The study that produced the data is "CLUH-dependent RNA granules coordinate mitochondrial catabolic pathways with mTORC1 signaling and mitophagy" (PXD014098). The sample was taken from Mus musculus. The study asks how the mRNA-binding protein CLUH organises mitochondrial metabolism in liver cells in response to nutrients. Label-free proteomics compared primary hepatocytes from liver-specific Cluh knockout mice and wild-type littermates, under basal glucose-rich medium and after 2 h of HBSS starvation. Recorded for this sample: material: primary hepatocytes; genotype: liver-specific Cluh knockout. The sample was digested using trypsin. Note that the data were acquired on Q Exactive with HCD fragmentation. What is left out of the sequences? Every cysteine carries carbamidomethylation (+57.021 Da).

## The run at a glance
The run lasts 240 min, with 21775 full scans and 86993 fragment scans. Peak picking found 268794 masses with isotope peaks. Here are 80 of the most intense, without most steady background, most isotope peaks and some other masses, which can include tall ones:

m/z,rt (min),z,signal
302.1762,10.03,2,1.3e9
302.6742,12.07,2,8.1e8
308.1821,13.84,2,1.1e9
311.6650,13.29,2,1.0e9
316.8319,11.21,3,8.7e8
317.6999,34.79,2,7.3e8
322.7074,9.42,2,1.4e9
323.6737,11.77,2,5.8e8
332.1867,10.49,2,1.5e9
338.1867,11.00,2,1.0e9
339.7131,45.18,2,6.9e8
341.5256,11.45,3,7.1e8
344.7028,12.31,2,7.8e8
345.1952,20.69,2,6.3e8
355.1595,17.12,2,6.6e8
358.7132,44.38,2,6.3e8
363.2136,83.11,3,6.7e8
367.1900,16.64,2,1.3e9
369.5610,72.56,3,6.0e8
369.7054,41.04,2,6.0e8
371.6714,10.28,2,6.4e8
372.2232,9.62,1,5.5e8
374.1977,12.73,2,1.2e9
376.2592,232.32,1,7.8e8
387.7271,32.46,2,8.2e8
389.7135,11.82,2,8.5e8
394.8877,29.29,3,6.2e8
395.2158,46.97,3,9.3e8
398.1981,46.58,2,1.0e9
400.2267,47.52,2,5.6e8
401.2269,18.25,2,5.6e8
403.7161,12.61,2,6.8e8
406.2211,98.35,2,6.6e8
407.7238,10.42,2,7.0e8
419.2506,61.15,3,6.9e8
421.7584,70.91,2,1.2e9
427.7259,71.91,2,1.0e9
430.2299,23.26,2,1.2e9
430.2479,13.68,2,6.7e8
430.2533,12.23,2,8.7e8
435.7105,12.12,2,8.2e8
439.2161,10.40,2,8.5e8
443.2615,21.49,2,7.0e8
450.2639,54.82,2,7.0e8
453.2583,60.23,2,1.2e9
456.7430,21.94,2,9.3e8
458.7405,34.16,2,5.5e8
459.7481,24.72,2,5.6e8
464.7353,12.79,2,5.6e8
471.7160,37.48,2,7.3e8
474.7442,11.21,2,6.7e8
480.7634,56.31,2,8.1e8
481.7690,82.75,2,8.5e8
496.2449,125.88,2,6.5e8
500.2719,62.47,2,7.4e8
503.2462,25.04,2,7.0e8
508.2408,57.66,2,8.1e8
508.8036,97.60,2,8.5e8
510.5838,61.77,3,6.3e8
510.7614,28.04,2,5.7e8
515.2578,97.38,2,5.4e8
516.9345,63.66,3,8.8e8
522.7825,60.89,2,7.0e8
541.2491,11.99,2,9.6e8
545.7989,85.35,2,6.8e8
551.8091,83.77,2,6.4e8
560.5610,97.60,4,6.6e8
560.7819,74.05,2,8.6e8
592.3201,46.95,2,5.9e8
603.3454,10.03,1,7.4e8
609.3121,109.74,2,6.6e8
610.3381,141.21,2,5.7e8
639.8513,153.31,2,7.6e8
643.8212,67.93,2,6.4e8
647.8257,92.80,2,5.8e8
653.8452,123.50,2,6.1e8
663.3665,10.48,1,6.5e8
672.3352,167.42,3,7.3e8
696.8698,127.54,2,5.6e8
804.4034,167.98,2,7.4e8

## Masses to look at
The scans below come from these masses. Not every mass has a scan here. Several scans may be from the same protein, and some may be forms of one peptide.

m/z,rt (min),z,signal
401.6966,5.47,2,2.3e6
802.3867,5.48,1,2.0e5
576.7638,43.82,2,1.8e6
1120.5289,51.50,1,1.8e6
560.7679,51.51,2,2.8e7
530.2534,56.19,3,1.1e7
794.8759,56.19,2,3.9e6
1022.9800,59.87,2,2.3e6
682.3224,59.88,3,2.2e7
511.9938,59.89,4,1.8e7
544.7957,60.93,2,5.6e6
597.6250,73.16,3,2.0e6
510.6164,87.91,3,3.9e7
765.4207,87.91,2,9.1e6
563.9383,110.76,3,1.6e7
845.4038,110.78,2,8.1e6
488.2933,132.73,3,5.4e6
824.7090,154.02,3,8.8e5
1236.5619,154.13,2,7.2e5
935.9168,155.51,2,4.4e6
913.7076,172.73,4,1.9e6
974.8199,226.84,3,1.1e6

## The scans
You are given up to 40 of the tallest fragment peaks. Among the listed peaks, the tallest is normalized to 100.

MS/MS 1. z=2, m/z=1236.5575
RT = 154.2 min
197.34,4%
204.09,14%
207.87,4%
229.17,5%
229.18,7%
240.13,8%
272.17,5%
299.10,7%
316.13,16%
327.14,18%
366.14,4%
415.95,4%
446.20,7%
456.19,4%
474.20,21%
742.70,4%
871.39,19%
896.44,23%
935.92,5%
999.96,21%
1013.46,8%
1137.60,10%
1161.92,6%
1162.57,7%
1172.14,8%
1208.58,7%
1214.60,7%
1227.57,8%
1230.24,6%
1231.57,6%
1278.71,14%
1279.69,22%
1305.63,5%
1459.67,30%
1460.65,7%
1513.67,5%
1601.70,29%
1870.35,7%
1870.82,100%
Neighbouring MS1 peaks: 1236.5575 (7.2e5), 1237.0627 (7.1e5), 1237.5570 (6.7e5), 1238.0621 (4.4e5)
Peptide call: GTWEKPGDAAPMGYDFWYQPR (90%)
Source protein: Methanethiol oxidase (Selenbp1, P17563)
Fragment matches:
int AAP	240.13
y2	272.17
int WE	316.13
b3-H2O	327.14
a4	446.20
b4-H2O	456.19
b4	474.20
b8	871.39
y6	896.44
y16++	935.92
y17++	999.96
b10	1013.46
precursor-H2O++	1227.57
y9	1231.57
y11	1459.67
y12-NH3	1513.67
y13	1601.70
y16	1870.82

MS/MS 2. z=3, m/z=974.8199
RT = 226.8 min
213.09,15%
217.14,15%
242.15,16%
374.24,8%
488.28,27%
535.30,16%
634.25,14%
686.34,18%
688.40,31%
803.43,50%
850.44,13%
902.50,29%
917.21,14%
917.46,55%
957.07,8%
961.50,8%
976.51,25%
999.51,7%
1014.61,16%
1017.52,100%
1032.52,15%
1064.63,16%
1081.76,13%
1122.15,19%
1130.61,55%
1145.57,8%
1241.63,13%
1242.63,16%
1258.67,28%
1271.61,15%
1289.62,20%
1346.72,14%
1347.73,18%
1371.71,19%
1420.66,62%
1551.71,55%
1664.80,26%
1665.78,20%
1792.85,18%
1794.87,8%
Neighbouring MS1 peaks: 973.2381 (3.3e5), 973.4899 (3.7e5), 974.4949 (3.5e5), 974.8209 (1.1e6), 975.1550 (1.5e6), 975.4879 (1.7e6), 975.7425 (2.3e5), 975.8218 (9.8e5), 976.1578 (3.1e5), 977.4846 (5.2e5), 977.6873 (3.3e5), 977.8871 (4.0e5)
Peptide call: [-17.0265]-QFYPDLIREGSMMLQIDVDTVNGGLK (99%)
Source protein: Methanethiol oxidase (Selenbp1, P17563)
Fragment matches:
int PD	213.09
int LQ	242.15
y4	374.24
y5	488.28
b5	634.25
y7	688.40
y8	803.43
y9	902.50
y10	1017.52
y11	1130.61
b9	1145.57
y12-NH3	1241.63
y23-NH3++	1242.63
y12	1258.67
b11-H2O	1271.61
b11	1289.62
b12	1420.66
b13	1551.71
b14	1664.80
b15	1792.85

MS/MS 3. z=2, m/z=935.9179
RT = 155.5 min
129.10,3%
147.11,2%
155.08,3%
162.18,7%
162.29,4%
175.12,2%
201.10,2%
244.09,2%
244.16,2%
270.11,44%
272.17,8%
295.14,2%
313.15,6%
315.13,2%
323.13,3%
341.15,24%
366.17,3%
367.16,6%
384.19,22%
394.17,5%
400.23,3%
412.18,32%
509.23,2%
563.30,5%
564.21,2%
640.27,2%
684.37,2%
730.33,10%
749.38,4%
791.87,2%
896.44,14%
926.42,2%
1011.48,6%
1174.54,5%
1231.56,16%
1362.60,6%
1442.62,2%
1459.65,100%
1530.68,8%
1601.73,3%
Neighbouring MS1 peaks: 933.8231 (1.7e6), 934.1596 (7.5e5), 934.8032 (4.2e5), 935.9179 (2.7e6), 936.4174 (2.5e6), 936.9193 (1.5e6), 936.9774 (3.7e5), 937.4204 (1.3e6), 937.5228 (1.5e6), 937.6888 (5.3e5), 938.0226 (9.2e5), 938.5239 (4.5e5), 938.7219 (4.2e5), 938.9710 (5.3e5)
Compared with scan 1, the neutral mass is about 601.28 Da lighter. The peaks in common include scan 1's y2, y6, y9, y11 and y13. Moved by the same mass: that scan's b8 to 270.11 (b3 here), b10 to 412.18 (b5 here).
Peptide call: PGDAAPMGYDFWYQPR (99%)
Source protein: Methanethiol oxidase (Selenbp1, P17563)
Fragment matches:
b2	155.08
y1	175.12
int GDA	244.09
b3	270.11
y2	272.17
a4	313.15
int GDAA	315.13
b4-H2O	323.13
b4	341.15
a5	384.19
b5-H2O	394.17
y3	400.23
b5	412.18
b6	509.23
y4	563.30
b7	640.27
y11++	730.33
y5	749.38
y6	896.44
y7	1011.48
y8	1174.54
y9	1231.56
y10	1362.60
y11-NH3	1442.62
y11	1459.65
y12	1530.68
y13	1601.73

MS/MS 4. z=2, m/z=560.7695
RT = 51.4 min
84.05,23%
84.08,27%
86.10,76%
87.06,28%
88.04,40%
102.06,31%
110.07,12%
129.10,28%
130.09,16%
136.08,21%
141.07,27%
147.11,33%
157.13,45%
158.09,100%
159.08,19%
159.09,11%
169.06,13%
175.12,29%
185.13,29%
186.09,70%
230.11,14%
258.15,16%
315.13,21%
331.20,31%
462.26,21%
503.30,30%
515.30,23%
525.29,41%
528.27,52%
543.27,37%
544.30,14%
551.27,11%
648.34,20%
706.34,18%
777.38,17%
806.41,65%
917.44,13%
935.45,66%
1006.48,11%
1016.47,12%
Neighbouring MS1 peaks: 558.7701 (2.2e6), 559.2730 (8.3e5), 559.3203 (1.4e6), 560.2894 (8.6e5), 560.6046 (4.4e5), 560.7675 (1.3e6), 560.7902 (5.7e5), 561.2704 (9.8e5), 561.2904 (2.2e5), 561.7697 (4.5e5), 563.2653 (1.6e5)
Peptide call: NAEGTWSVEK (99%)
Source protein: Methanethiol oxidase (Selenbp1, P17563)
Fragment matches:
imm E-H2O	84.05
imm K-NH3	84.08
a1	87.06
imm E	102.06
y1-H2O	129.10
y1-NH3	130.09
int GT-H2O	141.07
y1	147.11
a2	158.09
int GT	159.08
imm W	159.09
b2-NH3	169.06
b2	186.09
y2-H2O	258.15
b3	315.13
y4	462.26
y5	648.34
y7	806.41
y8-H2O	917.44
y8	935.45
y9	1006.48

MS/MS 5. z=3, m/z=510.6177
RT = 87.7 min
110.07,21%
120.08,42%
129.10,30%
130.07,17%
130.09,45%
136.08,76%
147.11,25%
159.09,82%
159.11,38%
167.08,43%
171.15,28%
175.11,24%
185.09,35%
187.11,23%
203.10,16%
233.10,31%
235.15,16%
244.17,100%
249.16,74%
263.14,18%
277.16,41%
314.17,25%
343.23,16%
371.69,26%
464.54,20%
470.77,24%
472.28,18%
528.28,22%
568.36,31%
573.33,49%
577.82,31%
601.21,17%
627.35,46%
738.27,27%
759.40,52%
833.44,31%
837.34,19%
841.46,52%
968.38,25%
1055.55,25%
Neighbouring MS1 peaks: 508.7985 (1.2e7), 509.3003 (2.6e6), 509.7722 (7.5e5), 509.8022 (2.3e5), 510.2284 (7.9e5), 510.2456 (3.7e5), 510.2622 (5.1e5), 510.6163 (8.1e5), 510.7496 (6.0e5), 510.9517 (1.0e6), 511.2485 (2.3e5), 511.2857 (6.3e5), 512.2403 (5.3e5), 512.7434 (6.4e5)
Peptide call: IYVVDVGSEPRAPK (99%)
Source protein: Methanethiol oxidase (Selenbp1, P17563) (or a close relative)
Fragment matches:
y1-H2O	129.10
y1-NH3	130.09
imm Y	136.08
y1	147.11
int YV-CO	235.15
y2	244.17
a2	249.16
int YV	263.14
b2	277.16
int VVD	314.17
y9++	470.77
y10++	528.28
y5	568.36
y11++	577.82
y12++	627.35
b8	833.44
y8	841.46
y10	1055.55

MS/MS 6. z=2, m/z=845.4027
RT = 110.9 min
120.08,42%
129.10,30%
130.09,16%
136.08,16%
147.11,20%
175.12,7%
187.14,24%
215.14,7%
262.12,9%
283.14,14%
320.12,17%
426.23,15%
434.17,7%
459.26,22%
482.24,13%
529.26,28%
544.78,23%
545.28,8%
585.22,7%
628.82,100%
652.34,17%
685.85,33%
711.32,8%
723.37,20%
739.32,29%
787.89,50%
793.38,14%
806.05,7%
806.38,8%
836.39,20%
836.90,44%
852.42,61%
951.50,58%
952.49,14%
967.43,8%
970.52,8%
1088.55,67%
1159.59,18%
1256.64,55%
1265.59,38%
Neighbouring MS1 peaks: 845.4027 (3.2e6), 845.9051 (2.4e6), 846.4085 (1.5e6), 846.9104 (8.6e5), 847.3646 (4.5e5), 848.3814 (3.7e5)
Peptide call: DGFNPAHVEAGLYGSR (99%)
Source protein: Methanethiol oxidase (Selenbp1, P17563) (or a close relative)
Fragment matches:
imm F	120.08
imm Y	136.08
y1	175.12
int FN	262.12
int NPA	283.14
b3	320.12
b4	434.17
y4	482.24
y10++	544.78
y12++	628.82
y6	652.34
y13++	685.85
a7	711.32
y7	723.37
b7	739.32
y15++	787.89
precursor-H2O++	836.39
precursor-NH3++	836.90
y8	852.42
y9	951.50
b9	967.43
y10	1088.55
y11	1159.59
y12	1256.64

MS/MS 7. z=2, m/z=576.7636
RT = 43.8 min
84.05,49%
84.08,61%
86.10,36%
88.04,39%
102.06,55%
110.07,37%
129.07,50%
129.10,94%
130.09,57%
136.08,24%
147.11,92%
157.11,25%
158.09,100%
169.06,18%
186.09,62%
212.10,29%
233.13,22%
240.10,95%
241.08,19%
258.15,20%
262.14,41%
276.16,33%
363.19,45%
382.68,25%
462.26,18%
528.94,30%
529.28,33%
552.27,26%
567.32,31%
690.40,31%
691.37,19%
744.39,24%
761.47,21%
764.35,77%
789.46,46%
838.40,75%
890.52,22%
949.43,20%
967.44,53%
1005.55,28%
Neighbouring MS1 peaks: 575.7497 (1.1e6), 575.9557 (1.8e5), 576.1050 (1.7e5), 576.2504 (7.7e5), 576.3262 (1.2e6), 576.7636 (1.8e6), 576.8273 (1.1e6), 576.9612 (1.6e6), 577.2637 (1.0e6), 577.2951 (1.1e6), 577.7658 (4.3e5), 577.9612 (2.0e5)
Compared with scan 4, this peptide measures about 31.99 Da heavier. Shared peaks include that scan's b2, y1 and y4. Moved by the same mass: scan 4's y7 to 838.40, y8 to 967.44.
Peptide call: NAEGTW[+31.9898]SVEK (85%)
Source protein: Methanethiol oxidase (Selenbp1, P17563)
Fragment matches:
imm E-H2O	84.05
imm K-NH3	84.08
imm E	102.06
y1-H2O	129.10
y1-NH3	130.09
y1	147.11
a2	158.09
b2-NH3	169.06
b2	186.09
y2-H2O	258.15
y2	276.16
y6-NH3++	382.68
y4	462.26
y6-NH3	764.35
y7	838.40
y8-H2O	949.43
y8	967.44

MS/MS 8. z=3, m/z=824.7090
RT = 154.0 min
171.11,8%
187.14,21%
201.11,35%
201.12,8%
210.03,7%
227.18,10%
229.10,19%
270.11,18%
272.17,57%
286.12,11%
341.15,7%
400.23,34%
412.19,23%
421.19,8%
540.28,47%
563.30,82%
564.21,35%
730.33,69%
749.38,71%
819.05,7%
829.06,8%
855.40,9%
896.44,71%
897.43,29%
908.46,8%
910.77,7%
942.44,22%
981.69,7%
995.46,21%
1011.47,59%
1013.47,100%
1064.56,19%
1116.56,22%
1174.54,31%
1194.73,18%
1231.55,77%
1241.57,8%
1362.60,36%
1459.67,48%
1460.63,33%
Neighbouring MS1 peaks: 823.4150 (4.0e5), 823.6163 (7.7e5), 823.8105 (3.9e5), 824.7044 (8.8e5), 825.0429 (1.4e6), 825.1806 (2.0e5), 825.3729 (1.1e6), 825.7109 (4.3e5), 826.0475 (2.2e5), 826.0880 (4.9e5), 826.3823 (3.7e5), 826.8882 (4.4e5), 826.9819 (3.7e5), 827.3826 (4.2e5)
The same neutral mass as scan 1, at another charge and at about the same time. Shared peaks include scan 1's b10, y2, y6, y9 and y11.
Peptide call: GTWEKPGDAAPMGYDFWYQPR (99%)
Source protein: Methanethiol oxidase (Selenbp1, P17563)
Fragment matches:
int PM-CO	201.11
int PM	229.10
int PGD	270.11
y2	272.17
int PMG	286.12
int PGDA	341.15
y3	400.23
int PGDAA	412.19
y4	563.30
int PMGYD	564.21
y11++	730.33
y5	749.38
y6	896.44
b9	942.44
b10-H2O	995.46
y7	1011.47
b10	1013.47
y8	1174.54
y9	1231.55
b12	1241.57
y10	1362.60
y11	1459.67

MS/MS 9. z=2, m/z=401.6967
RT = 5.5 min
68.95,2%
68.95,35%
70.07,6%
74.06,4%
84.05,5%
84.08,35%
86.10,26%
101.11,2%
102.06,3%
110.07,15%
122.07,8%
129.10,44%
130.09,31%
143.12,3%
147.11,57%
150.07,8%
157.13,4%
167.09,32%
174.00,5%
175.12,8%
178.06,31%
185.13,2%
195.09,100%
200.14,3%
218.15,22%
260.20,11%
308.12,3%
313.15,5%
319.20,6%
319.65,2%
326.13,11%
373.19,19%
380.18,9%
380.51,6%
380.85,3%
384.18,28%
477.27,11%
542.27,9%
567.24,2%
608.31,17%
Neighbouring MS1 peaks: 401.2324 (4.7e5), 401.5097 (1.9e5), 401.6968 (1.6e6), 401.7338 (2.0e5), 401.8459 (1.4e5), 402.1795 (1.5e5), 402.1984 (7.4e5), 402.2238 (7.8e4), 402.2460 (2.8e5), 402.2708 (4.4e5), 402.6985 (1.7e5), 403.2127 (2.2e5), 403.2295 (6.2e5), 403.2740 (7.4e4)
Peptide call: GHMSATAK (99%)
Source protein: Retinol-binding protein 4 (Rbp4, Q00724)
Fragment matches:
imm T	74.06
imm K-NH3	84.08
imm K	101.11
imm H	110.07
y1-H2O	129.10
y1-NH3	130.09
y1	147.11
a2	167.09
b2	195.09
y2-H2O	200.14
y2	218.15
b3-H2O	308.12
y3	319.20
b3	326.13
y7++	373.19
y5	477.27
b6-H2O	567.24
y6	608.31

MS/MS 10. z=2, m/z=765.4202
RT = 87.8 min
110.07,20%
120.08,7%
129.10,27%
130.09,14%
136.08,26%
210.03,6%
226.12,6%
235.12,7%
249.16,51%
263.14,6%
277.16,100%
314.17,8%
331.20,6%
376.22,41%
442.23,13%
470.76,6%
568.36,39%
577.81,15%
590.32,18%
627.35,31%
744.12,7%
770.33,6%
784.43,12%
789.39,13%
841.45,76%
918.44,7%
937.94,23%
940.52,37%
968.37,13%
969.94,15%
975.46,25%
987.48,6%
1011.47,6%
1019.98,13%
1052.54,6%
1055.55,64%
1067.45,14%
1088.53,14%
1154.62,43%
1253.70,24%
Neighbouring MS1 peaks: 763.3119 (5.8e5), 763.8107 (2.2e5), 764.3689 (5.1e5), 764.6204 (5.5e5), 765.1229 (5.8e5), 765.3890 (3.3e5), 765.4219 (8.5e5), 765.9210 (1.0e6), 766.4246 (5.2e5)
The same neutral mass as scan 5, at another charge and at about the same time. Shared peaks include that scan's b2, y5, y8, y9++, y10, y11++ and y12++.
Peptide call: IYVVDVGSEPRAPK (99%)
Source protein: Methanethiol oxidase (Selenbp1, P17563) (or a close relative)
Fragment matches:
y1-H2O	129.10
y1-NH3	130.09
imm Y	136.08
a2	249.16
int YV	263.14
b2	277.16
int VVD	314.17
b3	376.22
y9++	470.76
y5	568.36
y11++	577.81
b5	590.32
y12++	627.35
y7	784.43
y8	841.45
y9	940.52
y10	1055.55
y11	1154.62
y12	1253.70

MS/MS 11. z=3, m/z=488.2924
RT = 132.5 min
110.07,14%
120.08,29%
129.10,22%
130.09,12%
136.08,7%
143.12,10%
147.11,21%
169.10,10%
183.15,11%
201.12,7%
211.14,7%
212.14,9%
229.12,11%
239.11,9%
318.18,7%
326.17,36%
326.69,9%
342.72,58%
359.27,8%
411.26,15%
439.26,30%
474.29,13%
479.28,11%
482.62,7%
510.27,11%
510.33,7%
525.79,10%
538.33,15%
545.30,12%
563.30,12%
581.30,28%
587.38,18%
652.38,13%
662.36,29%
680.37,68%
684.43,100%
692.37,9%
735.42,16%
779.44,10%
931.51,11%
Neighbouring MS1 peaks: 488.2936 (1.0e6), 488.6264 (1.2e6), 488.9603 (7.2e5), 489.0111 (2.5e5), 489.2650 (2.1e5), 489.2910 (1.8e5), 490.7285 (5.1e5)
Peptide call: unassigned

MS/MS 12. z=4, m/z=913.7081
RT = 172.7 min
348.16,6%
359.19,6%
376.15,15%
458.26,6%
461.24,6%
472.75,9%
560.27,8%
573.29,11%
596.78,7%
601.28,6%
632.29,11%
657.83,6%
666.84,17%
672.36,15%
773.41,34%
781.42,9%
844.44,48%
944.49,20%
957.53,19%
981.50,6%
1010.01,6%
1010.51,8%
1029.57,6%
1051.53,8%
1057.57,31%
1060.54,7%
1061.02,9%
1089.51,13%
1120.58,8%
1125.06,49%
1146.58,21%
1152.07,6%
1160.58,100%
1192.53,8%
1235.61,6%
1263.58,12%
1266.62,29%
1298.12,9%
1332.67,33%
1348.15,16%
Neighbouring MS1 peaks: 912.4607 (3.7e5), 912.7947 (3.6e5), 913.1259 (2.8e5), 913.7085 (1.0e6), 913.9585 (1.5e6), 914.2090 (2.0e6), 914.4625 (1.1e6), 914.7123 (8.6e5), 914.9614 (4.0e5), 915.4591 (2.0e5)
Peptide call: GPREEIVYLPCIYRNTGTEAPDYLATVDVDPK (99%)
Source protein: Methanethiol oxidase (Selenbp1, P17563) (or a close relative)
Fragment matches:
y3	359.19
int PDY	376.15
y4	458.26
b8++	472.75
int PDYLA	560.27
y5	573.29
b11++	657.83
y12++	666.84
y6	672.36
y7	773.41
b7	781.42
y8	844.44
b8	944.49
y9	957.53
b16++	981.50
b17++	1010.01
a9	1029.57
b18-H2O++	1051.53
b9	1057.57
b18++	1060.54
y10	1120.58
b19++	1125.06
b20-NH3++	1152.07
b20++	1160.58
y11	1235.61
b22++	1266.62
y23++	1298.12
y12	1332.67
b23++	1348.15

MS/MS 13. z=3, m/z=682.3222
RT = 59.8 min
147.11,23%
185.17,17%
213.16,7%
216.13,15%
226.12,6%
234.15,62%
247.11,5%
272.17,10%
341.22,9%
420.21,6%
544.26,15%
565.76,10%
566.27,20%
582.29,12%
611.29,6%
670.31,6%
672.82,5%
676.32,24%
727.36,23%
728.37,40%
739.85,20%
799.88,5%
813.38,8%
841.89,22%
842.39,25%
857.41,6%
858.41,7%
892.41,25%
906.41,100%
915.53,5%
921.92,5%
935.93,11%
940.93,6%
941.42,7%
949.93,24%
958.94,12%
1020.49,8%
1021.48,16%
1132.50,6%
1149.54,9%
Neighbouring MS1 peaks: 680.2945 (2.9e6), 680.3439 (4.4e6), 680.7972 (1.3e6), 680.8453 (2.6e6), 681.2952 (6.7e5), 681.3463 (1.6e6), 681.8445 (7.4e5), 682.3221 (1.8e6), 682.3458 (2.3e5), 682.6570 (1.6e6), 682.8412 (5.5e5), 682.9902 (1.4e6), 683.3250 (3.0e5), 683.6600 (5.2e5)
Peptide call: ANDRMVSGAYRQEFGESK (90%)
Source protein: Methylmalonyl-CoA mutase, mitochondrial (Mmut, P16332)
Fragment matches:
y1	147.11
y2-H2O	216.13
y2	234.15
y4	420.21
y15+++	582.29
b11++	611.29
precursor-H2O+++	676.32
b13++	739.85
b14++	813.38
b15++	841.89
b15++ M+1	842.39
b16++	906.41
y16-NH3++	921.92
b17-H2O++	940.93
b17-NH3++	941.42
b17++	949.93

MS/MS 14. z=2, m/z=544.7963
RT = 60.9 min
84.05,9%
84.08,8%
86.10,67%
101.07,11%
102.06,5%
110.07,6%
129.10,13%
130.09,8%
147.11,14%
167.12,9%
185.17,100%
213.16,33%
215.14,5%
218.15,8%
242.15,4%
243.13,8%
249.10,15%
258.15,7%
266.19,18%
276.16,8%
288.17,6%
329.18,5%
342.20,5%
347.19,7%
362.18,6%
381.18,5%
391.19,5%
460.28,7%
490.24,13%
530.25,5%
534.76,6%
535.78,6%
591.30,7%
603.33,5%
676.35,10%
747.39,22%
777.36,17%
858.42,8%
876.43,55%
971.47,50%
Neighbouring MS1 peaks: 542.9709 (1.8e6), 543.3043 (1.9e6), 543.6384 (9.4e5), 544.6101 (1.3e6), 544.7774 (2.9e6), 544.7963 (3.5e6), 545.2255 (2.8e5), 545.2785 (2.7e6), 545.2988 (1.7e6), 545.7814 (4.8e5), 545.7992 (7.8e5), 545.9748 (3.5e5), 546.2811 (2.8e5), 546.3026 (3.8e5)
Peptide call: VIEASEIQ[+0.9840]AK (99%)
Source protein: Methanethiol oxidase (Selenbp1, P17563) (or a close relative)
Fragment matches:
imm E-H2O	84.05
imm K-NH3	84.08
imm L/I	86.10
imm E	102.06
y1-H2O	129.10
y1-NH3	130.09
y1	147.11
a2	185.17
b2	213.16
int IE-CO	215.14
y2	218.15
int IE	243.13
y3-H2O	329.18
b3	342.20
y3	347.19
y4	460.28
y6	676.35
y7	747.39
y8-H2O	858.42
y8	876.43

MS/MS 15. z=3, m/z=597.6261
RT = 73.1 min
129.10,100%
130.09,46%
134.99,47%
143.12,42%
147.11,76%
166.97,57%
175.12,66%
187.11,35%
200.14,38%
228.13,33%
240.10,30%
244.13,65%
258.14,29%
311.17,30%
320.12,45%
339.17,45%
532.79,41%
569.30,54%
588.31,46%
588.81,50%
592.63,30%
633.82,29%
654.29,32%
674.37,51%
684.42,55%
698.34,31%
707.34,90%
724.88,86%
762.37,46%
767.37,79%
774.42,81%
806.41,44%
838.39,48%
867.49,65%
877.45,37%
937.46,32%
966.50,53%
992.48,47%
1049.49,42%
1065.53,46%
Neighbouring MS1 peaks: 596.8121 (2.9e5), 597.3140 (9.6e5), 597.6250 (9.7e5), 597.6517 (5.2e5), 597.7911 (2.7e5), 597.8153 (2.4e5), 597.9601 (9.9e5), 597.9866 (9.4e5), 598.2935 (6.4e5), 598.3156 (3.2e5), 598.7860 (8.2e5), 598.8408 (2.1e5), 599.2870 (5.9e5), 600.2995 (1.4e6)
Peptide call: [-17.0265]-QRQEELCLERQYR (99%)
Source protein: Retinol-binding protein 4 (Rbp4, Q00724)
Fragment matches:
y1	175.12
y8++	569.30
y9++	633.82
b5	654.29
y10++	698.34
y11++	762.37
b6	767.37

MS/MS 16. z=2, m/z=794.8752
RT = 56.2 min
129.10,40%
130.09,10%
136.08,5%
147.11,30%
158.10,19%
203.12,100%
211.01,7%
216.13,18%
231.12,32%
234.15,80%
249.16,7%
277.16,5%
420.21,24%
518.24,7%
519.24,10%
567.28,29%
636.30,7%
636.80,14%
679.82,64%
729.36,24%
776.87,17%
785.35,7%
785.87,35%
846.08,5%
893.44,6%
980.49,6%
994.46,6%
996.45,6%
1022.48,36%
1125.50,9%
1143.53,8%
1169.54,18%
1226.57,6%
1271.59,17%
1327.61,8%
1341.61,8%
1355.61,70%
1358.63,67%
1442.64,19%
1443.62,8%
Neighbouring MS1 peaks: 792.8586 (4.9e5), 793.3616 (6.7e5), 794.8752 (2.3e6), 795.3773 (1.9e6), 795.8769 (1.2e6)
Compared with scan 13, the neutral mass is about 456.21 Da lighter. Recurring here: that scan's y1, y2 and y4.
Peptide call: MVSGAYRQEFGESK (99%)
Source protein: Methylmalonyl-CoA mutase, mitochondrial (Mmut, P16332)
Fragment matches:
y1-H2O	129.10
y1-NH3	130.09
imm Y	136.08
y1	147.11
a2	203.12
y2-H2O	216.13
b2	231.12
y2	234.15
y4	420.21
y5	567.28
y11++	636.30
y12++	679.82
y13++	729.36
precursor-H2O++	785.87
b8	893.44
y8	980.49
b9	1022.48
y9	1143.53
b10	1169.54
b11	1226.57
y11	1271.59
a12	1327.61
y12-NH3	1341.61
b12	1355.61
y12	1358.63
b13	1442.64

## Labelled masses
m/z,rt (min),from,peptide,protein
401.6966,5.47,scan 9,GHMSATAK,Rbp4
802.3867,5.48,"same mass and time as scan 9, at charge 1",GHMSATAK,Rbp4
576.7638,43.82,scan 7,NAEGTW[+31.9898]SVEK,Selenbp1
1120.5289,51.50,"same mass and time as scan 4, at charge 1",NAEGTWSVEK,Selenbp1
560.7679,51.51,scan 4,NAEGTWSVEK,Selenbp1
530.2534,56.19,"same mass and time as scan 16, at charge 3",MVSGAYRQEFGESK,Mmut
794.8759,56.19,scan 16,MVSGAYRQEFGESK,Mmut
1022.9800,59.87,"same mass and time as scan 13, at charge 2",ANDRMVSGAYRQEFGESK,Mmut
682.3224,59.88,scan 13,ANDRMVSGAYRQEFGESK,Mmut
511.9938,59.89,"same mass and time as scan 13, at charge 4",ANDRMVSGAYRQEFGESK,Mmut
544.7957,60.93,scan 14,VIEASEIQ[+0.9840]AK,Selenbp1 (or a close relative)
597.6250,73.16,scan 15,[-17.0265]-QRQEELCLERQYR,Rbp4
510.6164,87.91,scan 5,IYVVDVGSEPRAPK,Selenbp1 (or a close relative)
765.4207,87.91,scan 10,IYVVDVGSEPRAPK,Selenbp1 (or a close relative)
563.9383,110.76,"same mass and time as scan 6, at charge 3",DGFNPAHVEAGLYGSR,Selenbp1 (or a close relative)
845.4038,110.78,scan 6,DGFNPAHVEAGLYGSR,Selenbp1 (or a close relative)
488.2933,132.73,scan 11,unknown,-
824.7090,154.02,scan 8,GTWEKPGDAAPMGYDFWYQPR,Selenbp1
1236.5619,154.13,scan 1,GTWEKPGDAAPMGYDFWYQPR,Selenbp1
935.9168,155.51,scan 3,PGDAAPMGYDFWYQPR,Selenbp1
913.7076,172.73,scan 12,GPREEIVYLPCIYRNTGTEAPDYLATVDVDPK,Selenbp1 (or a close relative)
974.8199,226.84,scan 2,[-17.0265]-QFYPDLIREGSMMLQIDVDTVNGGLK,Selenbp1

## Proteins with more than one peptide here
- Scans 1, 2, 3, 4, 5, 6, 7, 8, 10, 12 and 14: 8 peptides of Methanethiol oxidase (Selenbp1, P17563). These scans cover residues 21-52, 104-117, 121-130, 175-195, 212-227, 280-289 and 412-437 of its 472 residues. 4 of the peptides could also come from a close relative.
- Scans 9 and 15: 2 peptides of Retinol-binding protein 4 (Rbp4, Q00724). These scans cover residues 69-76 and 172-184 of its 201 residues.
- Scans 13 and 16: 2 peptides of Methylmalonyl-CoA mutase, mitochondrial (Mmut, P16332). These scans cover residues 576-593 of its 748 residues.